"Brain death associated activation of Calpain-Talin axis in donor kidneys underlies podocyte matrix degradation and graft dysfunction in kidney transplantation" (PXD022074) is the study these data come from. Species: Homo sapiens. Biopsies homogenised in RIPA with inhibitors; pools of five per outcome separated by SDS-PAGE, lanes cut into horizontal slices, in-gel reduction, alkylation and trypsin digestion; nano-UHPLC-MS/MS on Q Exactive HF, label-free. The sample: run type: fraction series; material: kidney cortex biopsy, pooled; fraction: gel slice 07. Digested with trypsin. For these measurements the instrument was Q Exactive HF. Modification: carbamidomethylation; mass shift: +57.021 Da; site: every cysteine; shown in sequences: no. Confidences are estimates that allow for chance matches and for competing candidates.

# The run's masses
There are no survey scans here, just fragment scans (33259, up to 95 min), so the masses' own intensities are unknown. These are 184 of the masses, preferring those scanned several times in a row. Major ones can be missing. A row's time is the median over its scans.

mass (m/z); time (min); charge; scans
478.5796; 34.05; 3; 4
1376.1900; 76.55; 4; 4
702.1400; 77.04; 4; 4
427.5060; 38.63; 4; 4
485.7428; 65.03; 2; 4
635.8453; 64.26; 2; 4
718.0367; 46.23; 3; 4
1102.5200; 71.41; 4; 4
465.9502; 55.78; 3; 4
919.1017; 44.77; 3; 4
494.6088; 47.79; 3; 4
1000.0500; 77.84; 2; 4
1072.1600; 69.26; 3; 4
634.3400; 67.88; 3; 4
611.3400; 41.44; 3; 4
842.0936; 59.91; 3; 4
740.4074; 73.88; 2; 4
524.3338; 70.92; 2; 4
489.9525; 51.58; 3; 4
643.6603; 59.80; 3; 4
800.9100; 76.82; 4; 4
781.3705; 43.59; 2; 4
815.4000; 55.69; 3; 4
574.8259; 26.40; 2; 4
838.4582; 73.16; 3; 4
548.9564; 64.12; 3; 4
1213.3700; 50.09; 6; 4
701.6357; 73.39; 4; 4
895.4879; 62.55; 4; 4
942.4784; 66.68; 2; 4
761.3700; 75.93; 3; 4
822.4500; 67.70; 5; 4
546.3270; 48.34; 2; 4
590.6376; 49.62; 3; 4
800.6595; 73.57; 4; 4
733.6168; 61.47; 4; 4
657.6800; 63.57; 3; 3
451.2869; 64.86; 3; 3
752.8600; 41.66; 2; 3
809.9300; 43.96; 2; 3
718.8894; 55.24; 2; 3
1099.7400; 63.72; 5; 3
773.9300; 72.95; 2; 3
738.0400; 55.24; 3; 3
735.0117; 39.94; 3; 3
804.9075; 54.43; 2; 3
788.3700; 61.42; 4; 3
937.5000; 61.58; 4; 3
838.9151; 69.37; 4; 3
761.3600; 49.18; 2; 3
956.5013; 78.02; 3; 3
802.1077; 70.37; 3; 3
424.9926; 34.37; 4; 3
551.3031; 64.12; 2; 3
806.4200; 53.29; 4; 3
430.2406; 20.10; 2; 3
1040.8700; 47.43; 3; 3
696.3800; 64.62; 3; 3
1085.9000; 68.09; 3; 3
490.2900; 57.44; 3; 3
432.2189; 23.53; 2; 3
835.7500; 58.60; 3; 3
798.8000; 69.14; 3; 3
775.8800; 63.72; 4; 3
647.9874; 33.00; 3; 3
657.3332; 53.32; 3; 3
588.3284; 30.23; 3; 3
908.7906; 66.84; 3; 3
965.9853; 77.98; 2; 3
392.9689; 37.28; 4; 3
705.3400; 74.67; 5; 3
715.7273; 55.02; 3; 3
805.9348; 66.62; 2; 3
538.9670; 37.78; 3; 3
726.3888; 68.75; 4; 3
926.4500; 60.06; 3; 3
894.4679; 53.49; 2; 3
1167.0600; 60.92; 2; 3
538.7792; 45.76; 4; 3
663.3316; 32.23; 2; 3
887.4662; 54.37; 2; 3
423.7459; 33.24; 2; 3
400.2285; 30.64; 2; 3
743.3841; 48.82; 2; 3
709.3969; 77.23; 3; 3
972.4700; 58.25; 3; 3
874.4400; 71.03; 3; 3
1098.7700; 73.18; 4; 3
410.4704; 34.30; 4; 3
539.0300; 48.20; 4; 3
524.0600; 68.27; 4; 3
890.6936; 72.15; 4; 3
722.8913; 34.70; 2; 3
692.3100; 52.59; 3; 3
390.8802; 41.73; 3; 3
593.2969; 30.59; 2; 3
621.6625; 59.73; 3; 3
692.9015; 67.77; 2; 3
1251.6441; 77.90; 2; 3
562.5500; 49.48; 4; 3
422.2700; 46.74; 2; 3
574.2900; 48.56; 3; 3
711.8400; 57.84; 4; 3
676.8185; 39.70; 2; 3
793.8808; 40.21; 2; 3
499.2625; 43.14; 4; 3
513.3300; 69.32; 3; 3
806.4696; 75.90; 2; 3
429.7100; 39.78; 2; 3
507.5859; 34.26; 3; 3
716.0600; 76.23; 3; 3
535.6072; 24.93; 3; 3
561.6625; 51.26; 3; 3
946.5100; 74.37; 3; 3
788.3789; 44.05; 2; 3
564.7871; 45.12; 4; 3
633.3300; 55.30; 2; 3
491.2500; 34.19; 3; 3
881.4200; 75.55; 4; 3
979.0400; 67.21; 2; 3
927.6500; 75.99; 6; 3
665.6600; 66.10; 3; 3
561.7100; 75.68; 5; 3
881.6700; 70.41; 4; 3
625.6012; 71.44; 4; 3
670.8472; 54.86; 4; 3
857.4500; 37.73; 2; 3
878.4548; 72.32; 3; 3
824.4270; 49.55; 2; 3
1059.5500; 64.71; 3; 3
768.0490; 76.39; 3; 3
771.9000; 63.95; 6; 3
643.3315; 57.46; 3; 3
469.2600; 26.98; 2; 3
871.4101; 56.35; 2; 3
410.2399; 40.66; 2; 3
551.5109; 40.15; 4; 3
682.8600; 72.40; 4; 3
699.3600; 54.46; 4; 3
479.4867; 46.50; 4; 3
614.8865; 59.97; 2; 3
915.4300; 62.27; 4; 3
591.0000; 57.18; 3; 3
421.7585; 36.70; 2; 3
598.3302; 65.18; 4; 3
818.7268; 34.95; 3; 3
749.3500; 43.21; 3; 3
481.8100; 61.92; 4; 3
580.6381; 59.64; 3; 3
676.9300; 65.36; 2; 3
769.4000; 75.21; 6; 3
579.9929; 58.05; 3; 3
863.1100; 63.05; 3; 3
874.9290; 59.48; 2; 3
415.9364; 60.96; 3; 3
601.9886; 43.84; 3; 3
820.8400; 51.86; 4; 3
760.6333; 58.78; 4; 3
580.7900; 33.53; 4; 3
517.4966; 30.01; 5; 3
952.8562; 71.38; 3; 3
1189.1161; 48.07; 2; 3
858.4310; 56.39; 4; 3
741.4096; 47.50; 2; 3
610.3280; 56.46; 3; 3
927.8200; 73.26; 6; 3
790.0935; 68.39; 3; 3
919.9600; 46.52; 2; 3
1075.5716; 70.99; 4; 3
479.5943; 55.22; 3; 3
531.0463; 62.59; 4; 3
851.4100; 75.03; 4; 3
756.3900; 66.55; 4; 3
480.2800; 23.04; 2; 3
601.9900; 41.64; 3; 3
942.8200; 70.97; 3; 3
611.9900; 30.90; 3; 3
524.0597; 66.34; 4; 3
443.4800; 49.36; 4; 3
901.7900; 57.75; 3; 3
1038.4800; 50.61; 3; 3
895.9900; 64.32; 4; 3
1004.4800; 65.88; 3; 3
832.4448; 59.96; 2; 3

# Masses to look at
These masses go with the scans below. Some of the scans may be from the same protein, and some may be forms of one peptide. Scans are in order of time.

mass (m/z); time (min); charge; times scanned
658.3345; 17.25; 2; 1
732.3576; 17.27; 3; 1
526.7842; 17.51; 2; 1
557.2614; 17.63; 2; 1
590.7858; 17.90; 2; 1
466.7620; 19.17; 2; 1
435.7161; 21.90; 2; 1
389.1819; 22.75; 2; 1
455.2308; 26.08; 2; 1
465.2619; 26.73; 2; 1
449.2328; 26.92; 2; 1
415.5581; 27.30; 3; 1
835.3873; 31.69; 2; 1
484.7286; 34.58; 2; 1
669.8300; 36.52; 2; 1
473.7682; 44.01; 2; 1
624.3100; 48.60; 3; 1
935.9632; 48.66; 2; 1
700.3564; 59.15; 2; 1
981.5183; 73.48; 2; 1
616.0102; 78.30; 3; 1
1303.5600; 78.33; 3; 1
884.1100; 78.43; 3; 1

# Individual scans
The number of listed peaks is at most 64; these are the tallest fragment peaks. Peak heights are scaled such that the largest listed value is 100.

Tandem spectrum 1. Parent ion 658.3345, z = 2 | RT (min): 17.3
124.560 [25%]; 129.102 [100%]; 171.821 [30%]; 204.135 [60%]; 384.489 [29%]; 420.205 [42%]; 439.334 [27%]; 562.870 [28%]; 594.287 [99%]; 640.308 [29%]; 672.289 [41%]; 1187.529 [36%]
Peptide: KGASATKHDSEGK (confidence 90%)
Peak labels: y1-H2O (129.102), y2 (204.135), y4 (420.205), y12^2+ (594.287), y6 (672.289)

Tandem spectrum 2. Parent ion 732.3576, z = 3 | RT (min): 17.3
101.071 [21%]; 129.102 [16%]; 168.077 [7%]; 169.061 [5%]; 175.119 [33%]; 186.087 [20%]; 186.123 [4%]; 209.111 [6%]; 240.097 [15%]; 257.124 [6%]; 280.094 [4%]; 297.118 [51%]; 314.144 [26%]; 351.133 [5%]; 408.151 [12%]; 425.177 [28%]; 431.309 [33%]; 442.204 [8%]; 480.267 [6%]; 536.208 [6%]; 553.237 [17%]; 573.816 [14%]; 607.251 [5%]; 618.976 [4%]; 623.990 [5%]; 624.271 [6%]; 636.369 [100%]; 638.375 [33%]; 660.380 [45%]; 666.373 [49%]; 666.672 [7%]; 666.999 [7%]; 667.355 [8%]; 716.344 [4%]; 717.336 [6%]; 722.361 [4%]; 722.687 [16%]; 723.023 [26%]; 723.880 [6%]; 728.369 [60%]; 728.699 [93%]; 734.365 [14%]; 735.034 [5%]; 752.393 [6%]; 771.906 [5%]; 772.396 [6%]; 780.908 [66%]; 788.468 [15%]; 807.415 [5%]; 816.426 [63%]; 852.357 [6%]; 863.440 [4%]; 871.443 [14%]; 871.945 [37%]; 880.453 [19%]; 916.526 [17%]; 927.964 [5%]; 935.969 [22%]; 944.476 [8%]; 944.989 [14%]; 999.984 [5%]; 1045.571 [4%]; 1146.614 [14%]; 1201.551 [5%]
Peptide: KMQMDGNVSGTQRLDSATVR at M+1 (confidence 70%); or KMQ[Deamidated]MDGNVSGTQRLDSATVR (confidence 5%)
Deamidation and a 13C precursor both add about 1 Da.
Peak labels, assuming the first: imm(Q) (101.071), y1 (175.119), y10^2+ (573.816), b13^2+ (717.336), y14^2+ (752.393), y15-H2O^2+ (771.906), y15-NH3^2+ (772.396), y15^2+ (780.908), y9 (1045.571), y10 (1146.614)

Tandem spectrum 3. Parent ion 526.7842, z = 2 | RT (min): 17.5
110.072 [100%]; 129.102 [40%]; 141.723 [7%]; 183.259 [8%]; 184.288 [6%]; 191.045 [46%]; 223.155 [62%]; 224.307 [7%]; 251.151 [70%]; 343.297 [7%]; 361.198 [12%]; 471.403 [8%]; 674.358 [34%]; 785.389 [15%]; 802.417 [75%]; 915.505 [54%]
Peptide: HLQGGEKQR (confidence 90%)
Peak labels: imm(H) (110.072), a2 (223.155), b2 (251.151), b3-H2O (361.198), y6 (674.358), y7-NH3 (785.389), y7 (802.417), y8 (915.505)

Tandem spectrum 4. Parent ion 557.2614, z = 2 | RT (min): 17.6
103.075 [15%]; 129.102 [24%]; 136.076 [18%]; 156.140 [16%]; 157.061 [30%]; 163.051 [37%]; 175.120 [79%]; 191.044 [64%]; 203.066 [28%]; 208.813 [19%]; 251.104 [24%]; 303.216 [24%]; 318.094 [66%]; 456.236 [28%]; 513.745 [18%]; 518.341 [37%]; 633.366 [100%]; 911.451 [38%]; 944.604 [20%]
Peptide: SDDYDSKKR (confidence 99%)
Peak labels: imm(Y) (136.076), y1 (175.120), b2 (203.066), y2 (303.216), b3 (318.094), y7^2+ (456.236), y8^2+ (513.745), y4 (518.341), y5 (633.366), y7 (911.451)

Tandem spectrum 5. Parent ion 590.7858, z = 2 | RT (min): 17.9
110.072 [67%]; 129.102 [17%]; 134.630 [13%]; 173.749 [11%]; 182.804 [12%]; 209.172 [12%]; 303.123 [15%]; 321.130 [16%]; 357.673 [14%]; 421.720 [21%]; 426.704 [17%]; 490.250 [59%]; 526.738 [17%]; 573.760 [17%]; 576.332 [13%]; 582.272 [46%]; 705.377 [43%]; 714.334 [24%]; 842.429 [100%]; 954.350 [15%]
Peptide: NSHHECIRK (confidence 99%)
Peak labels: imm(H) (110.072), y1-H2O (129.102), b5^2+ (303.123), b3-H2O (321.130), y6^2+ (421.720), y7^2+ (490.250), y4 (576.332), prec-NH3^2+ (582.272), y5 (705.377), y6 (842.429)

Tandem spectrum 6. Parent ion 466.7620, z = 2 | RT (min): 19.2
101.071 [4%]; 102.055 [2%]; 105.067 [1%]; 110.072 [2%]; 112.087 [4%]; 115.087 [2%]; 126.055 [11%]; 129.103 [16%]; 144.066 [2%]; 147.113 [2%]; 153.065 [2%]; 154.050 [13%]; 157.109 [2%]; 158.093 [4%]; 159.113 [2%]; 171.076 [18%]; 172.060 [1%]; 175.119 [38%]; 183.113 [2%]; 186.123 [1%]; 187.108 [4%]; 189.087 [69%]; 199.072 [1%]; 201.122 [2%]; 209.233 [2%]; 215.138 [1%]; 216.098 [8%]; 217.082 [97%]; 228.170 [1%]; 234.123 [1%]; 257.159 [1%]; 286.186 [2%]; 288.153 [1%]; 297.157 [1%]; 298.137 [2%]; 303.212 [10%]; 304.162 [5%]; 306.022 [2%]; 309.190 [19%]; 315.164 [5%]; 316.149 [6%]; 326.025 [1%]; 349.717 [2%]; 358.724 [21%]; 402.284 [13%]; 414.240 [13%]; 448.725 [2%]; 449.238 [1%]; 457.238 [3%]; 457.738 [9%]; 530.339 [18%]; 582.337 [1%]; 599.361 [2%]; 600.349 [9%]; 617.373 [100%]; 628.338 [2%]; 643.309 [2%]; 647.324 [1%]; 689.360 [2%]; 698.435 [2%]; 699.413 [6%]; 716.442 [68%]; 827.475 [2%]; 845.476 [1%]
Peptide: SEVSQVKR (confidence 99%)
Peak labels: imm(Q) (101.071), imm(E) (102.055), imm(R-NH3) (112.087), y1-H2O (157.109), y1-NH3 (158.093), internal-VS-CO (159.113), y1 (175.119), internal-VS (187.108), a2 (189.087), b2-H2O (199.072), internal-SQ (216.098), b2 (217.082), internal-VK (228.170), y4-NH3^2+ (257.159), y2-NH3 (286.186), a3 (288.153), internal-VSQ-H2O (297.157), b3-H2O (298.137), y2 (303.212), y5^2+ (309.190), internal-VSQ (315.164), b3 (316.149), y6-H2O^2+ (349.717), y6^2+ (358.724), y3 (402.284), y7-H2O^2+ (414.240), y4 (530.339), y5-H2O (599.361), y5-NH3 (600.349), y5 (617.373), y6-H2O (698.435), y6-NH3 (699.413), y6 (716.442), y7-H2O (827.475), y7 (845.476)

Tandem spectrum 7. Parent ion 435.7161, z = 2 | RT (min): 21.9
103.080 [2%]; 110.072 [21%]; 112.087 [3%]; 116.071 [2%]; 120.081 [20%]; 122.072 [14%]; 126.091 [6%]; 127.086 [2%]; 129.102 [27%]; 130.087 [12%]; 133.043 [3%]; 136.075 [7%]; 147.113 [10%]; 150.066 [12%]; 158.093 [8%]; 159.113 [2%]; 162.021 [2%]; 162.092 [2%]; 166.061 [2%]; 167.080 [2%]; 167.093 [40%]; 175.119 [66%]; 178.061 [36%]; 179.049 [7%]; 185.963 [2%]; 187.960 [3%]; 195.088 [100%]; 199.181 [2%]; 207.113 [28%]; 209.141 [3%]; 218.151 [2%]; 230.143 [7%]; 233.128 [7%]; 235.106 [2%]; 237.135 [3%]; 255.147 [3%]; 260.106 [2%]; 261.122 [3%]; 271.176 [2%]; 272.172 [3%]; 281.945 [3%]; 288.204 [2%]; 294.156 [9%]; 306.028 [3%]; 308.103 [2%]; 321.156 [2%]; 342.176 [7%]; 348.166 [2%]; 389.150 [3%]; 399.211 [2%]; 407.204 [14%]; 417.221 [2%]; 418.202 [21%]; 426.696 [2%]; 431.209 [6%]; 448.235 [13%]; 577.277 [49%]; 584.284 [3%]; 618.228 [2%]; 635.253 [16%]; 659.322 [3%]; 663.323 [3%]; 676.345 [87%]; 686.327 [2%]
Peptide: GHVECLR (confidence 99%)
Peak labels: imm(H) (110.072), imm(R-NH3) (112.087), imm(C(cam)) (133.043), y1-NH3 (158.093), a2 (167.093), y1 (175.119), b2 (195.088), internal-HV-CO (209.141), internal-HV (237.135), y2-NH3 (271.176), y2 (288.204), b3 (294.156), internal-VEC (389.150), y6^2+ (407.204), y3-NH3 (431.209), y3 (448.235), y4 (577.277), y5-NH3 (659.322), y5 (676.345)

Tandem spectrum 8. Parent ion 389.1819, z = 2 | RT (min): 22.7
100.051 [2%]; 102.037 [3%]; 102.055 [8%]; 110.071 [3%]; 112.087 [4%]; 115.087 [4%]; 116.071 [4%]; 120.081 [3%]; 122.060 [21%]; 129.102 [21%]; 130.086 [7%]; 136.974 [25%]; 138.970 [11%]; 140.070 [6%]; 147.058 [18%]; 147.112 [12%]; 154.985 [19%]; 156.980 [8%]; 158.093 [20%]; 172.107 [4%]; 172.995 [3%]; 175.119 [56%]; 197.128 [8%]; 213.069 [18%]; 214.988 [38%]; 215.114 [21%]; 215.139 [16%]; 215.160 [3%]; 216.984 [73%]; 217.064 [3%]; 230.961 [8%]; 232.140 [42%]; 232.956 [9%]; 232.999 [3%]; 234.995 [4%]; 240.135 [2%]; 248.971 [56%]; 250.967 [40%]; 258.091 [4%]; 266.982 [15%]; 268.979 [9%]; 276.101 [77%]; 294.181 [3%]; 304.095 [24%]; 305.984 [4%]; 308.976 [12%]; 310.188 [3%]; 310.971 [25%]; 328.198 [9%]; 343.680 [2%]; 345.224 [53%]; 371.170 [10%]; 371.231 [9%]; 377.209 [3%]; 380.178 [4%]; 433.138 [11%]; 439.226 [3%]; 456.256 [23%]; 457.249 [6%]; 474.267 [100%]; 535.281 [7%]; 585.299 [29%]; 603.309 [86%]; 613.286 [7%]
Peptide: unidentified

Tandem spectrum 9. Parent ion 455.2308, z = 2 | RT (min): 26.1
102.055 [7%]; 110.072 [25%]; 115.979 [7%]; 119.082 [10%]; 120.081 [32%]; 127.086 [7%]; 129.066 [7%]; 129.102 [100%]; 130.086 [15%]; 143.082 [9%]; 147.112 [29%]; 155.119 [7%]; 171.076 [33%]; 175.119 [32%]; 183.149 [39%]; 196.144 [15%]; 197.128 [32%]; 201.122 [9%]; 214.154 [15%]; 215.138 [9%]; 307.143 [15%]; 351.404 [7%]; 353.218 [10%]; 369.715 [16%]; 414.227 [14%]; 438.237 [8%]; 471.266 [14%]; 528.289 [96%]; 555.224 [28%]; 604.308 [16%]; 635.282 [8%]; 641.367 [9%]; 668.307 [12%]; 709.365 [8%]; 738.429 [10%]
Peptide: QILTM[Oxidation]CK (confidence 98%)
Peak labels: y1-H2O (129.102), y1-NH3 (130.086), y1 (147.112), a2 (214.154), y2 (307.143), y4 (555.224), y5-CH4SO (604.308), y5 (668.307)

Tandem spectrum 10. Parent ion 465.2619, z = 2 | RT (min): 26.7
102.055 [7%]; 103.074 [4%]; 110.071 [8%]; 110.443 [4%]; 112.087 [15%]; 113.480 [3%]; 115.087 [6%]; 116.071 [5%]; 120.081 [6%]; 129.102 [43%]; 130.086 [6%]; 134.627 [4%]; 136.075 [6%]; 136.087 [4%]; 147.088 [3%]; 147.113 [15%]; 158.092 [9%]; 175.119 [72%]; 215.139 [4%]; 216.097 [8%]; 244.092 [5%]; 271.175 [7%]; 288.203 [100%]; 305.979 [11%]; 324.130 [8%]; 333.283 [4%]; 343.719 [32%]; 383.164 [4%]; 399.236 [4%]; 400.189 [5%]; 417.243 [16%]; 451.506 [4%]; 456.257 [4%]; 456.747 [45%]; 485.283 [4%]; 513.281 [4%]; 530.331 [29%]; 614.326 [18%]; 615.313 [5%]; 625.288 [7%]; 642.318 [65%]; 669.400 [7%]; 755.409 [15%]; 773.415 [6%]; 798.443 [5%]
Peptide: NERLELR (confidence 98%)
Peak labels: imm(E) (102.055), imm(R-NH3) (112.087), y1-NH3 (158.092), y1 (175.119), a2 (216.097), b2 (244.092), y2-NH3 (271.175), y2 (288.203), y5^2+ (343.719), b3-NH3 (383.164), y3-H2O (399.236), b3 (400.189), y3 (417.243), prec-H2O^2+ (456.257), prec-NH3^2+ (456.747), a4 (485.283), b4 (513.281), y4 (530.331), a5 (614.326), b5-NH3 (625.288), b5 (642.318), y5-NH3 (669.400), b6 (755.409), y6-NH3 (798.443)

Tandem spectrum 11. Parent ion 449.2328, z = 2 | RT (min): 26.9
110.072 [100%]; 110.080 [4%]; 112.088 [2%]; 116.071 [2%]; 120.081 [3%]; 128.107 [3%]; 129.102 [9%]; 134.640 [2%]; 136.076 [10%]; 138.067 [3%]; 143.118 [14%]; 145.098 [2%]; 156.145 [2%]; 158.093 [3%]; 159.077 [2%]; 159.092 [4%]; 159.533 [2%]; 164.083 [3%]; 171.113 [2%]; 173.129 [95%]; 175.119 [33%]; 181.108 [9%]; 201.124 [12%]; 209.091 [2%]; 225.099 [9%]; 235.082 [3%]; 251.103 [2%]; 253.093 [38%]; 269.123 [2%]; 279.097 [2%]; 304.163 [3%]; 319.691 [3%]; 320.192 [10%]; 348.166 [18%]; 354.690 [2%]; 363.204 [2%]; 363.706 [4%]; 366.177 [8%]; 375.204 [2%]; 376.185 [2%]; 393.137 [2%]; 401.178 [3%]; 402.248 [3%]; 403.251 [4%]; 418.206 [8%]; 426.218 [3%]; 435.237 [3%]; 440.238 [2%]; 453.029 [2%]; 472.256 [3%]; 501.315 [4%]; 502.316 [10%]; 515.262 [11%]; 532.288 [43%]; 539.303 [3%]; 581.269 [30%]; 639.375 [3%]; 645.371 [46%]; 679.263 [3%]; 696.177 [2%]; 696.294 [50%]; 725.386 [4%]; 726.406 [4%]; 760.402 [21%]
Peptide: HDLPPYR (confidence 99%)
Peak labels: imm(H) (110.072), imm(R-NH3) (112.088), imm(Y) (136.076), y1-NH3 (158.093), y1 (175.119), a2 (225.099), b2-H2O (235.082), b2 (253.093), b3-H2O (348.166), b3 (366.177), y3-NH3 (418.206), y3 (435.237), y4-NH3 (515.262), y4 (532.288), y5 (645.371), y6 (760.402)

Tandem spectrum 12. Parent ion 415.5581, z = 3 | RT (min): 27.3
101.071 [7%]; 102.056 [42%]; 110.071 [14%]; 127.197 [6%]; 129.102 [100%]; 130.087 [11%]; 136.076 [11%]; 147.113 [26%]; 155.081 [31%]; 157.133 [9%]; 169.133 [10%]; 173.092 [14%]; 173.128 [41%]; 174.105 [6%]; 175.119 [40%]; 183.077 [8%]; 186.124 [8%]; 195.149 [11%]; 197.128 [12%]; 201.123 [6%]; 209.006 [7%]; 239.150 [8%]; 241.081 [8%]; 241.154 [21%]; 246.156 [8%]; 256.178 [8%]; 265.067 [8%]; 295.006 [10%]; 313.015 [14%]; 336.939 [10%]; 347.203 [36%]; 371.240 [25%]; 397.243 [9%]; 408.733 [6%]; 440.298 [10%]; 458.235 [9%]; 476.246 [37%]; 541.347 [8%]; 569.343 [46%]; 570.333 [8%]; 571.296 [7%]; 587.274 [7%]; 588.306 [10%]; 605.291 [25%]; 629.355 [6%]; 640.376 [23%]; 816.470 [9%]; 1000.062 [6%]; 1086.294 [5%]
Peptide: VRLAEAEETAR (confidence 99%)
Peak labels: imm(E) (102.056), y3^2+ (174.105), y1 (175.119), b2-NH3 (239.150), y2 (246.156), b2 (256.178), y3 (347.203), b4 (440.298), y4-H2O (458.235), y4 (476.246), a5 (541.347), b5 (569.343), y5-H2O (587.274), y5 (605.291), b6 (640.376)

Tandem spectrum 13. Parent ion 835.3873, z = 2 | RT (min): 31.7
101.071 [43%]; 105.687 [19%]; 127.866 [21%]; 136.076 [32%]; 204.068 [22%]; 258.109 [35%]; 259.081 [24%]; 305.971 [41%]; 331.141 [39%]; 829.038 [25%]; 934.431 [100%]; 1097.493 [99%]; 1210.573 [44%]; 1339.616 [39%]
Peptide: MAQELYMEQKNER (confidence 90%)
Peak labels: imm(Q) (101.071), imm(Y) (136.076), b3 (331.141), y7 (934.431), y8 (1097.493), y9 (1210.573), y10 (1339.616)

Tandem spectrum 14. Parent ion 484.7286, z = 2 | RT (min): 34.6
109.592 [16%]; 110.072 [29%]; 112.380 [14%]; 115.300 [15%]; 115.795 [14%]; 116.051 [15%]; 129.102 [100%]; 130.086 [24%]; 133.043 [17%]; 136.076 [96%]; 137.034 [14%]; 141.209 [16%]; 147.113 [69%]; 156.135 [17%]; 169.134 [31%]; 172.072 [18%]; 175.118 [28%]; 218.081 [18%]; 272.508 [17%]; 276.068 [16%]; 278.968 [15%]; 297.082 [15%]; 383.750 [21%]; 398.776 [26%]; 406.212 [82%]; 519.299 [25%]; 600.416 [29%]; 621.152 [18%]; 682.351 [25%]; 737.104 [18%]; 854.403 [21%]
Peptide: NGDYLCVK (confidence 99%)
Peak labels: y1-H2O (129.102), y1-NH3 (130.086), imm(C(cam)) (133.043), imm(Y) (136.076), y1 (147.113), b2 (172.072), y3 (406.212), y4 (519.299), y5 (682.351), y7 (854.403)

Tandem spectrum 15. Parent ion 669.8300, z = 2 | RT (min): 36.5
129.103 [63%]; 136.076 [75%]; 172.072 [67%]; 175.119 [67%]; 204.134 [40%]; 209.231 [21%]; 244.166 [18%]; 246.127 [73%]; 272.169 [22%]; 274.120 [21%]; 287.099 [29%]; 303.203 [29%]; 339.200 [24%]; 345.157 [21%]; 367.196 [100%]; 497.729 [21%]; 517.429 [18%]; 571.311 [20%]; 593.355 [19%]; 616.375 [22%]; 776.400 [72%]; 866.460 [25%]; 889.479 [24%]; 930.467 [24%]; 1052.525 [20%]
Peptide: NGDYLCVKVDR (confidence 99%)
Peak labels: imm(Y) (136.076), b2 (172.072), y1 (175.119), b3 (287.099), y5 (616.375), y6 (776.400), y7 (889.479)

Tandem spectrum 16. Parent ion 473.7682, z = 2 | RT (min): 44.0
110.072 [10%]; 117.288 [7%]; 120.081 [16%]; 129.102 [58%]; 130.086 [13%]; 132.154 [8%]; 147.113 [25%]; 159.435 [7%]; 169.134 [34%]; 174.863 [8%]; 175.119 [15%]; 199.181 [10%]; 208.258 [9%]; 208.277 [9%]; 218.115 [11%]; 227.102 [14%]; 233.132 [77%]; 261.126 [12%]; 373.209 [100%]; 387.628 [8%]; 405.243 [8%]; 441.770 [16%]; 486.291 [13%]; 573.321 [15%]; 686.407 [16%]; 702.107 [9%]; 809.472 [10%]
Peptide: M[Oxidation]LLSLPEK (confidence 99%)
Peak labels: y1-H2O (129.102), y1-NH3 (130.086), y1 (147.113), internal-PE (227.102), a2 (233.132), b2 (261.126), y3 (373.209), prec-CH4SO^2+ (441.770), y4 (486.291), y5 (573.321), y6 (686.407)

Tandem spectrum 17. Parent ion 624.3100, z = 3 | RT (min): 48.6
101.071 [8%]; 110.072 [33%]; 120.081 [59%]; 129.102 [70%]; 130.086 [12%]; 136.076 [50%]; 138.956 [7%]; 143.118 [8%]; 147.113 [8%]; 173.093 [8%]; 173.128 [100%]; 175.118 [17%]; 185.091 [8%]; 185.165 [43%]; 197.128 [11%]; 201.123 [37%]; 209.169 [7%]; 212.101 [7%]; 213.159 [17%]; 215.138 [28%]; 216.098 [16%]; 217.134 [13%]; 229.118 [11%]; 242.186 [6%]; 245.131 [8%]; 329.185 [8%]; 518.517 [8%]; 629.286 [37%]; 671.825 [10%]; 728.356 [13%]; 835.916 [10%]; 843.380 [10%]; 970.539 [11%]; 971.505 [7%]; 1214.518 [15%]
Peptide: SISQLKDQQDVFCFR (confidence 99%)
Peak labels: imm(Q) (101.071), imm(F) (120.081), a2 (173.128), y1 (175.118), b2 (201.123), internal-SQ (216.098), internal-LK (242.186), y4 (629.286), y5 (728.356), y6 (843.380), y9 (1214.518)

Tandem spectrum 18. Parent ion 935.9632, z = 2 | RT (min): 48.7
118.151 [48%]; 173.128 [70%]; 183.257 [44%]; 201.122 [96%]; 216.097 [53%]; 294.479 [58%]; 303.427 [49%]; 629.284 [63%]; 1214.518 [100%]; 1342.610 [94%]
Same neutral mass as scan 17, in a different charge state and at about the same time. Recurring here: scan 17's b2, y4 and y9.
Peptide: SISQLKDQQDVFCFR (confidence 90%)
Peak labels: a2 (173.128), b2 (201.122), internal-SQ (216.097), y4 (629.284), y9 (1214.518), y10 (1342.610)

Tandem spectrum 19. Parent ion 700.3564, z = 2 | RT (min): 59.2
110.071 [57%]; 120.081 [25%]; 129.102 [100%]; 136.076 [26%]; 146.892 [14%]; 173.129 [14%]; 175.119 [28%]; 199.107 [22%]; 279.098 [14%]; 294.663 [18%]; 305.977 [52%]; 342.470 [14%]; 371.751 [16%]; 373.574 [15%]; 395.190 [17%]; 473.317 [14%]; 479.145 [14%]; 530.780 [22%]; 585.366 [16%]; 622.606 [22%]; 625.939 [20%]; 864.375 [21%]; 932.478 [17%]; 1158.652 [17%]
Peptide: no reliable match

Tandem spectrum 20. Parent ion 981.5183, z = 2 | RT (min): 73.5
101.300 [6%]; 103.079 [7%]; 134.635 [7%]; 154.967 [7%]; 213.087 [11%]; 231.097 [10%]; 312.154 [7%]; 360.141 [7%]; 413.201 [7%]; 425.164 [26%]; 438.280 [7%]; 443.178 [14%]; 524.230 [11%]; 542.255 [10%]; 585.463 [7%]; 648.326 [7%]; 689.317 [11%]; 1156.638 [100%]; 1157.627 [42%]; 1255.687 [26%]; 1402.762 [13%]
Peptide: ETETVFVPVIQAGMEALK (confidence 90%)
Peak labels: b2-H2O (213.087), b2 (231.097), b3 (360.141), b4-H2O (443.178), b5-H2O (542.255), y6 (648.326), b6-H2O (689.317), y11 (1156.638), y12 (1255.687), y13 (1402.762)

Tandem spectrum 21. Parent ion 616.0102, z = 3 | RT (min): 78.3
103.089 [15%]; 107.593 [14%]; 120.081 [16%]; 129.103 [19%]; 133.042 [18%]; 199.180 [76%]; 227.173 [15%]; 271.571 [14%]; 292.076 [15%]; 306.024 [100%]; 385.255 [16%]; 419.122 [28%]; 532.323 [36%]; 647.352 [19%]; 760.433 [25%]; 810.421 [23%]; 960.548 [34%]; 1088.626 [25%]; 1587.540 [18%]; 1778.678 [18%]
Peptide: LLCEELKSLLDFLPR (confidence 99%)
Peak labels: imm(F) (120.081), imm(C(cam)) (133.042), a2 (199.180), b2 (227.173), y3 (385.255), internal-CEE (419.122), y4 (532.323), y5 (647.352), y6 (760.433), y13^2+ (810.421), y8 (960.548)

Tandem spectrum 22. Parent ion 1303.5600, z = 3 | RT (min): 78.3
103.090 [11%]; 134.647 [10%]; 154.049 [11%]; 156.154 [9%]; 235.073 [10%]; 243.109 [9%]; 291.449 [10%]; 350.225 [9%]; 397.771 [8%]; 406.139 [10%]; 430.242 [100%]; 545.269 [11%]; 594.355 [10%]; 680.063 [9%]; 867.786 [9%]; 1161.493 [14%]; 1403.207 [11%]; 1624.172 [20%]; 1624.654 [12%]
Peptide: SM[Oxidation]NGALAFVDTSDCTVMN[Deamidated]IAEHYMASDVEWDPTGR at M+1 (confidence 50%); or SM[Oxidation]NGALAFVDTSDCTVMNIAEHYMASDVEWDPTGR at M+2 (confidence 5%)
Deamidation and a 13C precursor both add about 1 Da.
Peak labels, assuming the first: b2 (235.073), internal-NGA (243.109), b4 (406.139), y4 (430.242), y5 (545.269), y20^2+ (1161.493), y28^2+ (1624.172)

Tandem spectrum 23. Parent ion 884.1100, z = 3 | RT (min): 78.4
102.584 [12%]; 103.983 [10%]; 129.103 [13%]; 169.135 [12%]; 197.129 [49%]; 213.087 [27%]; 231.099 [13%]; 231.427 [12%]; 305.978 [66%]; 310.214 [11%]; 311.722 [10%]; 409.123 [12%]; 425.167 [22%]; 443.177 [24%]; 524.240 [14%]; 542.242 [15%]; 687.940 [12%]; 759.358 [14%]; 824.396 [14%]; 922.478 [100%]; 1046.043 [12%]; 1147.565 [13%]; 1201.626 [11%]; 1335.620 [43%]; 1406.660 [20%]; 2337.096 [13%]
Peptide: ETETVFVPVIQAGMEALKAAECAGK at M+1 (confidence 60%)
Peak labels: y1-H2O (129.103), b2-H2O (213.087), b2 (231.099), b4-H2O (443.177), b5-H2O (542.242), y15-NH3^2+ (759.358), y16^2+ (824.396), y18^2+ (922.478), y11 (1147.565), y13 (1335.620), y14 (1406.660)

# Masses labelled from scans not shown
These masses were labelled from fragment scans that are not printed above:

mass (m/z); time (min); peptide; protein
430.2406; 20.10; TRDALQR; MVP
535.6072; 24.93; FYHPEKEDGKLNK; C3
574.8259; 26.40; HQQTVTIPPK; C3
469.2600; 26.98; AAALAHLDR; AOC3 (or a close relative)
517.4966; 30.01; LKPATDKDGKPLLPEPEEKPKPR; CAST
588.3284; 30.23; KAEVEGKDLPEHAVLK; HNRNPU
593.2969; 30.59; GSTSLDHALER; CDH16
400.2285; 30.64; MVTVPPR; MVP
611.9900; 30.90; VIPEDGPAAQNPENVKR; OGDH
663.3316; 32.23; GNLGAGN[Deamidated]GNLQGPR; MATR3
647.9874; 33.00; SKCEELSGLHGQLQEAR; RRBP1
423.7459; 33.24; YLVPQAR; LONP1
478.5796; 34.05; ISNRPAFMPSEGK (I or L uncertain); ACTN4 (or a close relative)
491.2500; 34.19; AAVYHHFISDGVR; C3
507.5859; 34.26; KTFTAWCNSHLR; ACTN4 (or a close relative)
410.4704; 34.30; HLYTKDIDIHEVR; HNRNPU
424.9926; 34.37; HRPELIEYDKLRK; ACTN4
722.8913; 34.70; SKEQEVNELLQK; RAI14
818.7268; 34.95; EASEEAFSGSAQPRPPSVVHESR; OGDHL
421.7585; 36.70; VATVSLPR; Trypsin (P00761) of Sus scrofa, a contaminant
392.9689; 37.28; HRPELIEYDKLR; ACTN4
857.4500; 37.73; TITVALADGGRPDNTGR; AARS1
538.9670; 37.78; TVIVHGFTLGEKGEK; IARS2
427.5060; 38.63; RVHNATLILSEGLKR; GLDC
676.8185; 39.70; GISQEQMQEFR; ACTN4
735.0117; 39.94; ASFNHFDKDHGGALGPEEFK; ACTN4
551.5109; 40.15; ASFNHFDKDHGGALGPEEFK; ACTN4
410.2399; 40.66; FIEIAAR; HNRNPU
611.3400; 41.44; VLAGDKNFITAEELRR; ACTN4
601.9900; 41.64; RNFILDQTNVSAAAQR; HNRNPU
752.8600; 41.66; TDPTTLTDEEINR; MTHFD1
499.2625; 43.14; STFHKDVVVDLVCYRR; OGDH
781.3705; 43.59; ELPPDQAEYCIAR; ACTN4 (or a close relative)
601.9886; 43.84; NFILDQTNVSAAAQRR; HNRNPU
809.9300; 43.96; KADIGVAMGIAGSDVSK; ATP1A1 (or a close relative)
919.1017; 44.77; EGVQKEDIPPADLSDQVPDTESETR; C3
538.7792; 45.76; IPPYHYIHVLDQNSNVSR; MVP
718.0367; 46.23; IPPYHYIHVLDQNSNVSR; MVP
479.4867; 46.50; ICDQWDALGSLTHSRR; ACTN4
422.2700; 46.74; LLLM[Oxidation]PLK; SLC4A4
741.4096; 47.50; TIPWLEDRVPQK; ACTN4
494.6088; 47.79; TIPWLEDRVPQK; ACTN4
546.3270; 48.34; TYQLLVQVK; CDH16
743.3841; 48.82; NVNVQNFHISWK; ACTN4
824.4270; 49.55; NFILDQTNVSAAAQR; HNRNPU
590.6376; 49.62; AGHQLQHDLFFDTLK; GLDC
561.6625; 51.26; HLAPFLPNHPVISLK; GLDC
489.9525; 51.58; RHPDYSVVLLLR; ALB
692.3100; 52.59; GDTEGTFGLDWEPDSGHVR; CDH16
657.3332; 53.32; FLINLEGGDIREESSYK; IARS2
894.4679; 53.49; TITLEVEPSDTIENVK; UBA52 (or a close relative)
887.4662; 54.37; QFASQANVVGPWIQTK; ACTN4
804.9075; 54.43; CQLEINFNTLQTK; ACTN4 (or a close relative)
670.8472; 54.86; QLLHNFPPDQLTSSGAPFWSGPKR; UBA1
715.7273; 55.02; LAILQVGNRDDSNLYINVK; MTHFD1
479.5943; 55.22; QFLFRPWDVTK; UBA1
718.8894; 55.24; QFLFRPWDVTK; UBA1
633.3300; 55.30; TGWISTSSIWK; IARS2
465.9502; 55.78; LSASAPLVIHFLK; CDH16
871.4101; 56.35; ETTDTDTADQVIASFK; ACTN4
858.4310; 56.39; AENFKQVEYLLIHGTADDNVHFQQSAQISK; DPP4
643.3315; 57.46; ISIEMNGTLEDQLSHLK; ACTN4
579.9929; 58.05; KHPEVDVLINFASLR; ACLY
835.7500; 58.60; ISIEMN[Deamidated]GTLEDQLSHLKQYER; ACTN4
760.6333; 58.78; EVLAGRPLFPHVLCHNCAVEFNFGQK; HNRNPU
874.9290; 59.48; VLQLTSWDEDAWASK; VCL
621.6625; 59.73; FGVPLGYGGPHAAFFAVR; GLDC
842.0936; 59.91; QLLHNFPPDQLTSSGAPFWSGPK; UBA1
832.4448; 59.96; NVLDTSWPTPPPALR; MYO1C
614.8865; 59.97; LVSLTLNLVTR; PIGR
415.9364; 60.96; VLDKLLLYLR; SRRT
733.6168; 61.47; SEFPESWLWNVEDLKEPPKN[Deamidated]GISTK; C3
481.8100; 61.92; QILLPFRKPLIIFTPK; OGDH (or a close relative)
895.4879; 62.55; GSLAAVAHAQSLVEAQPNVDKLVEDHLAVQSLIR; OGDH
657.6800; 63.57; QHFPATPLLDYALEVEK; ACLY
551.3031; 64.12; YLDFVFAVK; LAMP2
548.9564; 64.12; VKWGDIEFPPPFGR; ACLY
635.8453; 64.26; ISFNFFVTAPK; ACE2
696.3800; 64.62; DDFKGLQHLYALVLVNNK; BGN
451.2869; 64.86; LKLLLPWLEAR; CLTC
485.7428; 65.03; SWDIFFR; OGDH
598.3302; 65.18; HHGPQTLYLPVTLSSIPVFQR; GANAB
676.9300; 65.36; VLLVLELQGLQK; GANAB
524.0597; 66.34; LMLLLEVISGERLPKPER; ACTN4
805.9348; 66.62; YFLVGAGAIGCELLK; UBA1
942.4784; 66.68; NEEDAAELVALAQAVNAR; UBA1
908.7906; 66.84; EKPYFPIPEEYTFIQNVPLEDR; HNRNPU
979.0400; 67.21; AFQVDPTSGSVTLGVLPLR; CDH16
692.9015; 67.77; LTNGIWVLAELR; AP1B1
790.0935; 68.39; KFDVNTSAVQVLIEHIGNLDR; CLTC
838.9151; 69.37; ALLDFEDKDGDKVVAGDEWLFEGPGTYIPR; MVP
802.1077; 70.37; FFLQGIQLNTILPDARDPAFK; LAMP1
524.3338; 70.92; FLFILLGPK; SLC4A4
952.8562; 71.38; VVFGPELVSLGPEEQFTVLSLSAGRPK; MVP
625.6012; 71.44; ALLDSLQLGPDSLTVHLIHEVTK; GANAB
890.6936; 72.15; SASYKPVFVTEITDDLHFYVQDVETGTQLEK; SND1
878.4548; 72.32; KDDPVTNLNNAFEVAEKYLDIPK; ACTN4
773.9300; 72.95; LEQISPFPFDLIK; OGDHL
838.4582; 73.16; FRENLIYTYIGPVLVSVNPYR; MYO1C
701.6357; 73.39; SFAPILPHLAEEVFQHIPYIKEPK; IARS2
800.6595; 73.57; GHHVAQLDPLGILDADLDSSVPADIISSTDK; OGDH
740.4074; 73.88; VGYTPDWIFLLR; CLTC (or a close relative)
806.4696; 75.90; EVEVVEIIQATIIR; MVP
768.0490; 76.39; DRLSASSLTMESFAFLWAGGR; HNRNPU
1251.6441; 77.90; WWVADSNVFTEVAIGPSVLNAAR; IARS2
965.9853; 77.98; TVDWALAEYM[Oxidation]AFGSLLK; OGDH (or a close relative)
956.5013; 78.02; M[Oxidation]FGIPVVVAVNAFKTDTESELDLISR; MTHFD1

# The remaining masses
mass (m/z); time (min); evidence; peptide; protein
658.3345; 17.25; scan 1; KGASATKHDSEGK; RAI14
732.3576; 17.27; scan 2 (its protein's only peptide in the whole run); KMQMDGNVSGTQRLDSATVR at M+1 (uncertain); PPFIA1, if the peptide is right (rests on one peptide)
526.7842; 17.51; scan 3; HLQGGEKQR; CCAR2
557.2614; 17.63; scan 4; SDDYDSKKR; CCAR2
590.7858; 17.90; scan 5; NSHHECIRK; RAI14
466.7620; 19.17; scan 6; SEVSQVKR; RAI14
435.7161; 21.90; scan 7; GHVECLR; RAI14
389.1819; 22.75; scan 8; unassigned; -
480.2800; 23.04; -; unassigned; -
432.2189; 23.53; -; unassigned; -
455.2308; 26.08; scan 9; QILTM[Oxidation]CK; RAI14
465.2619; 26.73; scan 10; NERLELR; EIF3B
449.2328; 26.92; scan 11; HDLPPYR; CCAR2
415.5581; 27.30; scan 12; VRLAEAEETAR; CCAR2
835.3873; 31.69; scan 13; MAQELYMEQKNER; EIF3B
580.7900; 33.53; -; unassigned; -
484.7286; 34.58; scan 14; NGDYLCVK; EIF3B
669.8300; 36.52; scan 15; NGDYLCVKVDR; EIF3B
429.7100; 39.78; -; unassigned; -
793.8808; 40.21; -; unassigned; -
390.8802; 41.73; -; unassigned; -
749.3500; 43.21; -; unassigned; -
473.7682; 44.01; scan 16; M[Oxidation]LLSLPEK; CCAR2
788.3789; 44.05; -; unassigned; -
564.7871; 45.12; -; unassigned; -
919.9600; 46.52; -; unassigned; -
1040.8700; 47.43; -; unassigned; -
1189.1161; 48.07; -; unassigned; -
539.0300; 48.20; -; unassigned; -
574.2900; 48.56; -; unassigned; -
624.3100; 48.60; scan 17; SISQLKDQQDVFCFR; STAT2
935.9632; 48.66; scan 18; SISQLKDQQDVFCFR; STAT2
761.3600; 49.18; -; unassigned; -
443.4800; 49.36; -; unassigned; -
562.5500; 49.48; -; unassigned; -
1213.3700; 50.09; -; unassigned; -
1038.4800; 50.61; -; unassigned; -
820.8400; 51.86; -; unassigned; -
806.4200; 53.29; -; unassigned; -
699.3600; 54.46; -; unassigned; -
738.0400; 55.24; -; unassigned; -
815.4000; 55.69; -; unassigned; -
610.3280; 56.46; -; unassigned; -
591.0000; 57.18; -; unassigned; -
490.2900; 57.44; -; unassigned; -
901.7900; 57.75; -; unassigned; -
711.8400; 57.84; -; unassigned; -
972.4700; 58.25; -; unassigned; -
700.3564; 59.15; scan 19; unassigned; -
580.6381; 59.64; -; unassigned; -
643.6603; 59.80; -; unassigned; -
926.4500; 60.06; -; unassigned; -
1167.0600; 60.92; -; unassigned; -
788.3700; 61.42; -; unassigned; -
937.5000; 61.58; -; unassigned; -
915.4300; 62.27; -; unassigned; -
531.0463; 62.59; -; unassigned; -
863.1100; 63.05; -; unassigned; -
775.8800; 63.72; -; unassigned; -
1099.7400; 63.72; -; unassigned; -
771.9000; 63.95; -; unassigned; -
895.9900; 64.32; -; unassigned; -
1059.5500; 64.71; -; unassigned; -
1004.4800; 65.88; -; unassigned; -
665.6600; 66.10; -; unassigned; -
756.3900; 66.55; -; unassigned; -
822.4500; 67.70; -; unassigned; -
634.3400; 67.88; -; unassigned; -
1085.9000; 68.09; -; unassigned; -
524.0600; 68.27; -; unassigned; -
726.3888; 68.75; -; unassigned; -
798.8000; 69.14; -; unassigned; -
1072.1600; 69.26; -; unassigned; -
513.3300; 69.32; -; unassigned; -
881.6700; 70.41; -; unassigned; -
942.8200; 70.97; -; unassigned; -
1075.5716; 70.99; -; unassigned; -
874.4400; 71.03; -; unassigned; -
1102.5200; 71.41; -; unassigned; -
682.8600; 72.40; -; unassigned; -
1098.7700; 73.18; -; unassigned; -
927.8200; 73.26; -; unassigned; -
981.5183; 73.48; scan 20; ETETVFVPVIQAGMEALK; SEC24C
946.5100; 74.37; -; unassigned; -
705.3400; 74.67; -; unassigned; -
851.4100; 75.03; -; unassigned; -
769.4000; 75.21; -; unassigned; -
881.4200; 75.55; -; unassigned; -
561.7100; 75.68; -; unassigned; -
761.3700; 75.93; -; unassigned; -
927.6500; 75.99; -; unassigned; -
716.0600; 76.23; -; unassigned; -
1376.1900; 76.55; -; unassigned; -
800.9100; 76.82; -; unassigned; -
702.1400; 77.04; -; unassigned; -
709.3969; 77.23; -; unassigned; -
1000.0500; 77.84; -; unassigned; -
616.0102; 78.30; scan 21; LLCEELKSLLDFLPR; SEC24C
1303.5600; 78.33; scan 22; SM[Oxidation]NGALAFVDTSDCTVMN[Deamidated]IAEHYMASDVEWDPTGR at M+1 (uncertain); EIF3B, if the peptide is right
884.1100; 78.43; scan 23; ETETVFVPVIQAGMEALKAAECAGK at M+1 (uncertain); SEC24C, if the peptide is right

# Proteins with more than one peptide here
- Scans 1, 5, 6, 7 and 9: 5 peptides of Ankycorbin (RAI14, Q9P0K7). These scans cover residues 42-54, 64-70, 96-104, 826-833 and 968-974 of its 980 residues.
- Scans 3, 4, 11, 12 and 16: 5 peptides of Cell cycle and apoptosis regulator protein 2 (CCAR2, Q8N163). These scans cover residues 48-56, 195-203, 219-225, 559-566 and 866-876 of its 923 residues.
- Scans 10, 13, 14 and 15: 4 peptides of Eukaryotic translation initiation factor 3 subunit B (EIF3B, P55884). These scans cover residues 522-532 and 763-779 of its 814 residues. Scan 22 may belong here too.
- Scans 20 and 21: 2 peptides of Protein transport protein Sec24C (SEC24C, P53992). These scans cover residues 522-536 and 614-631 of its 1094 residues. Scan 23 may belong here too.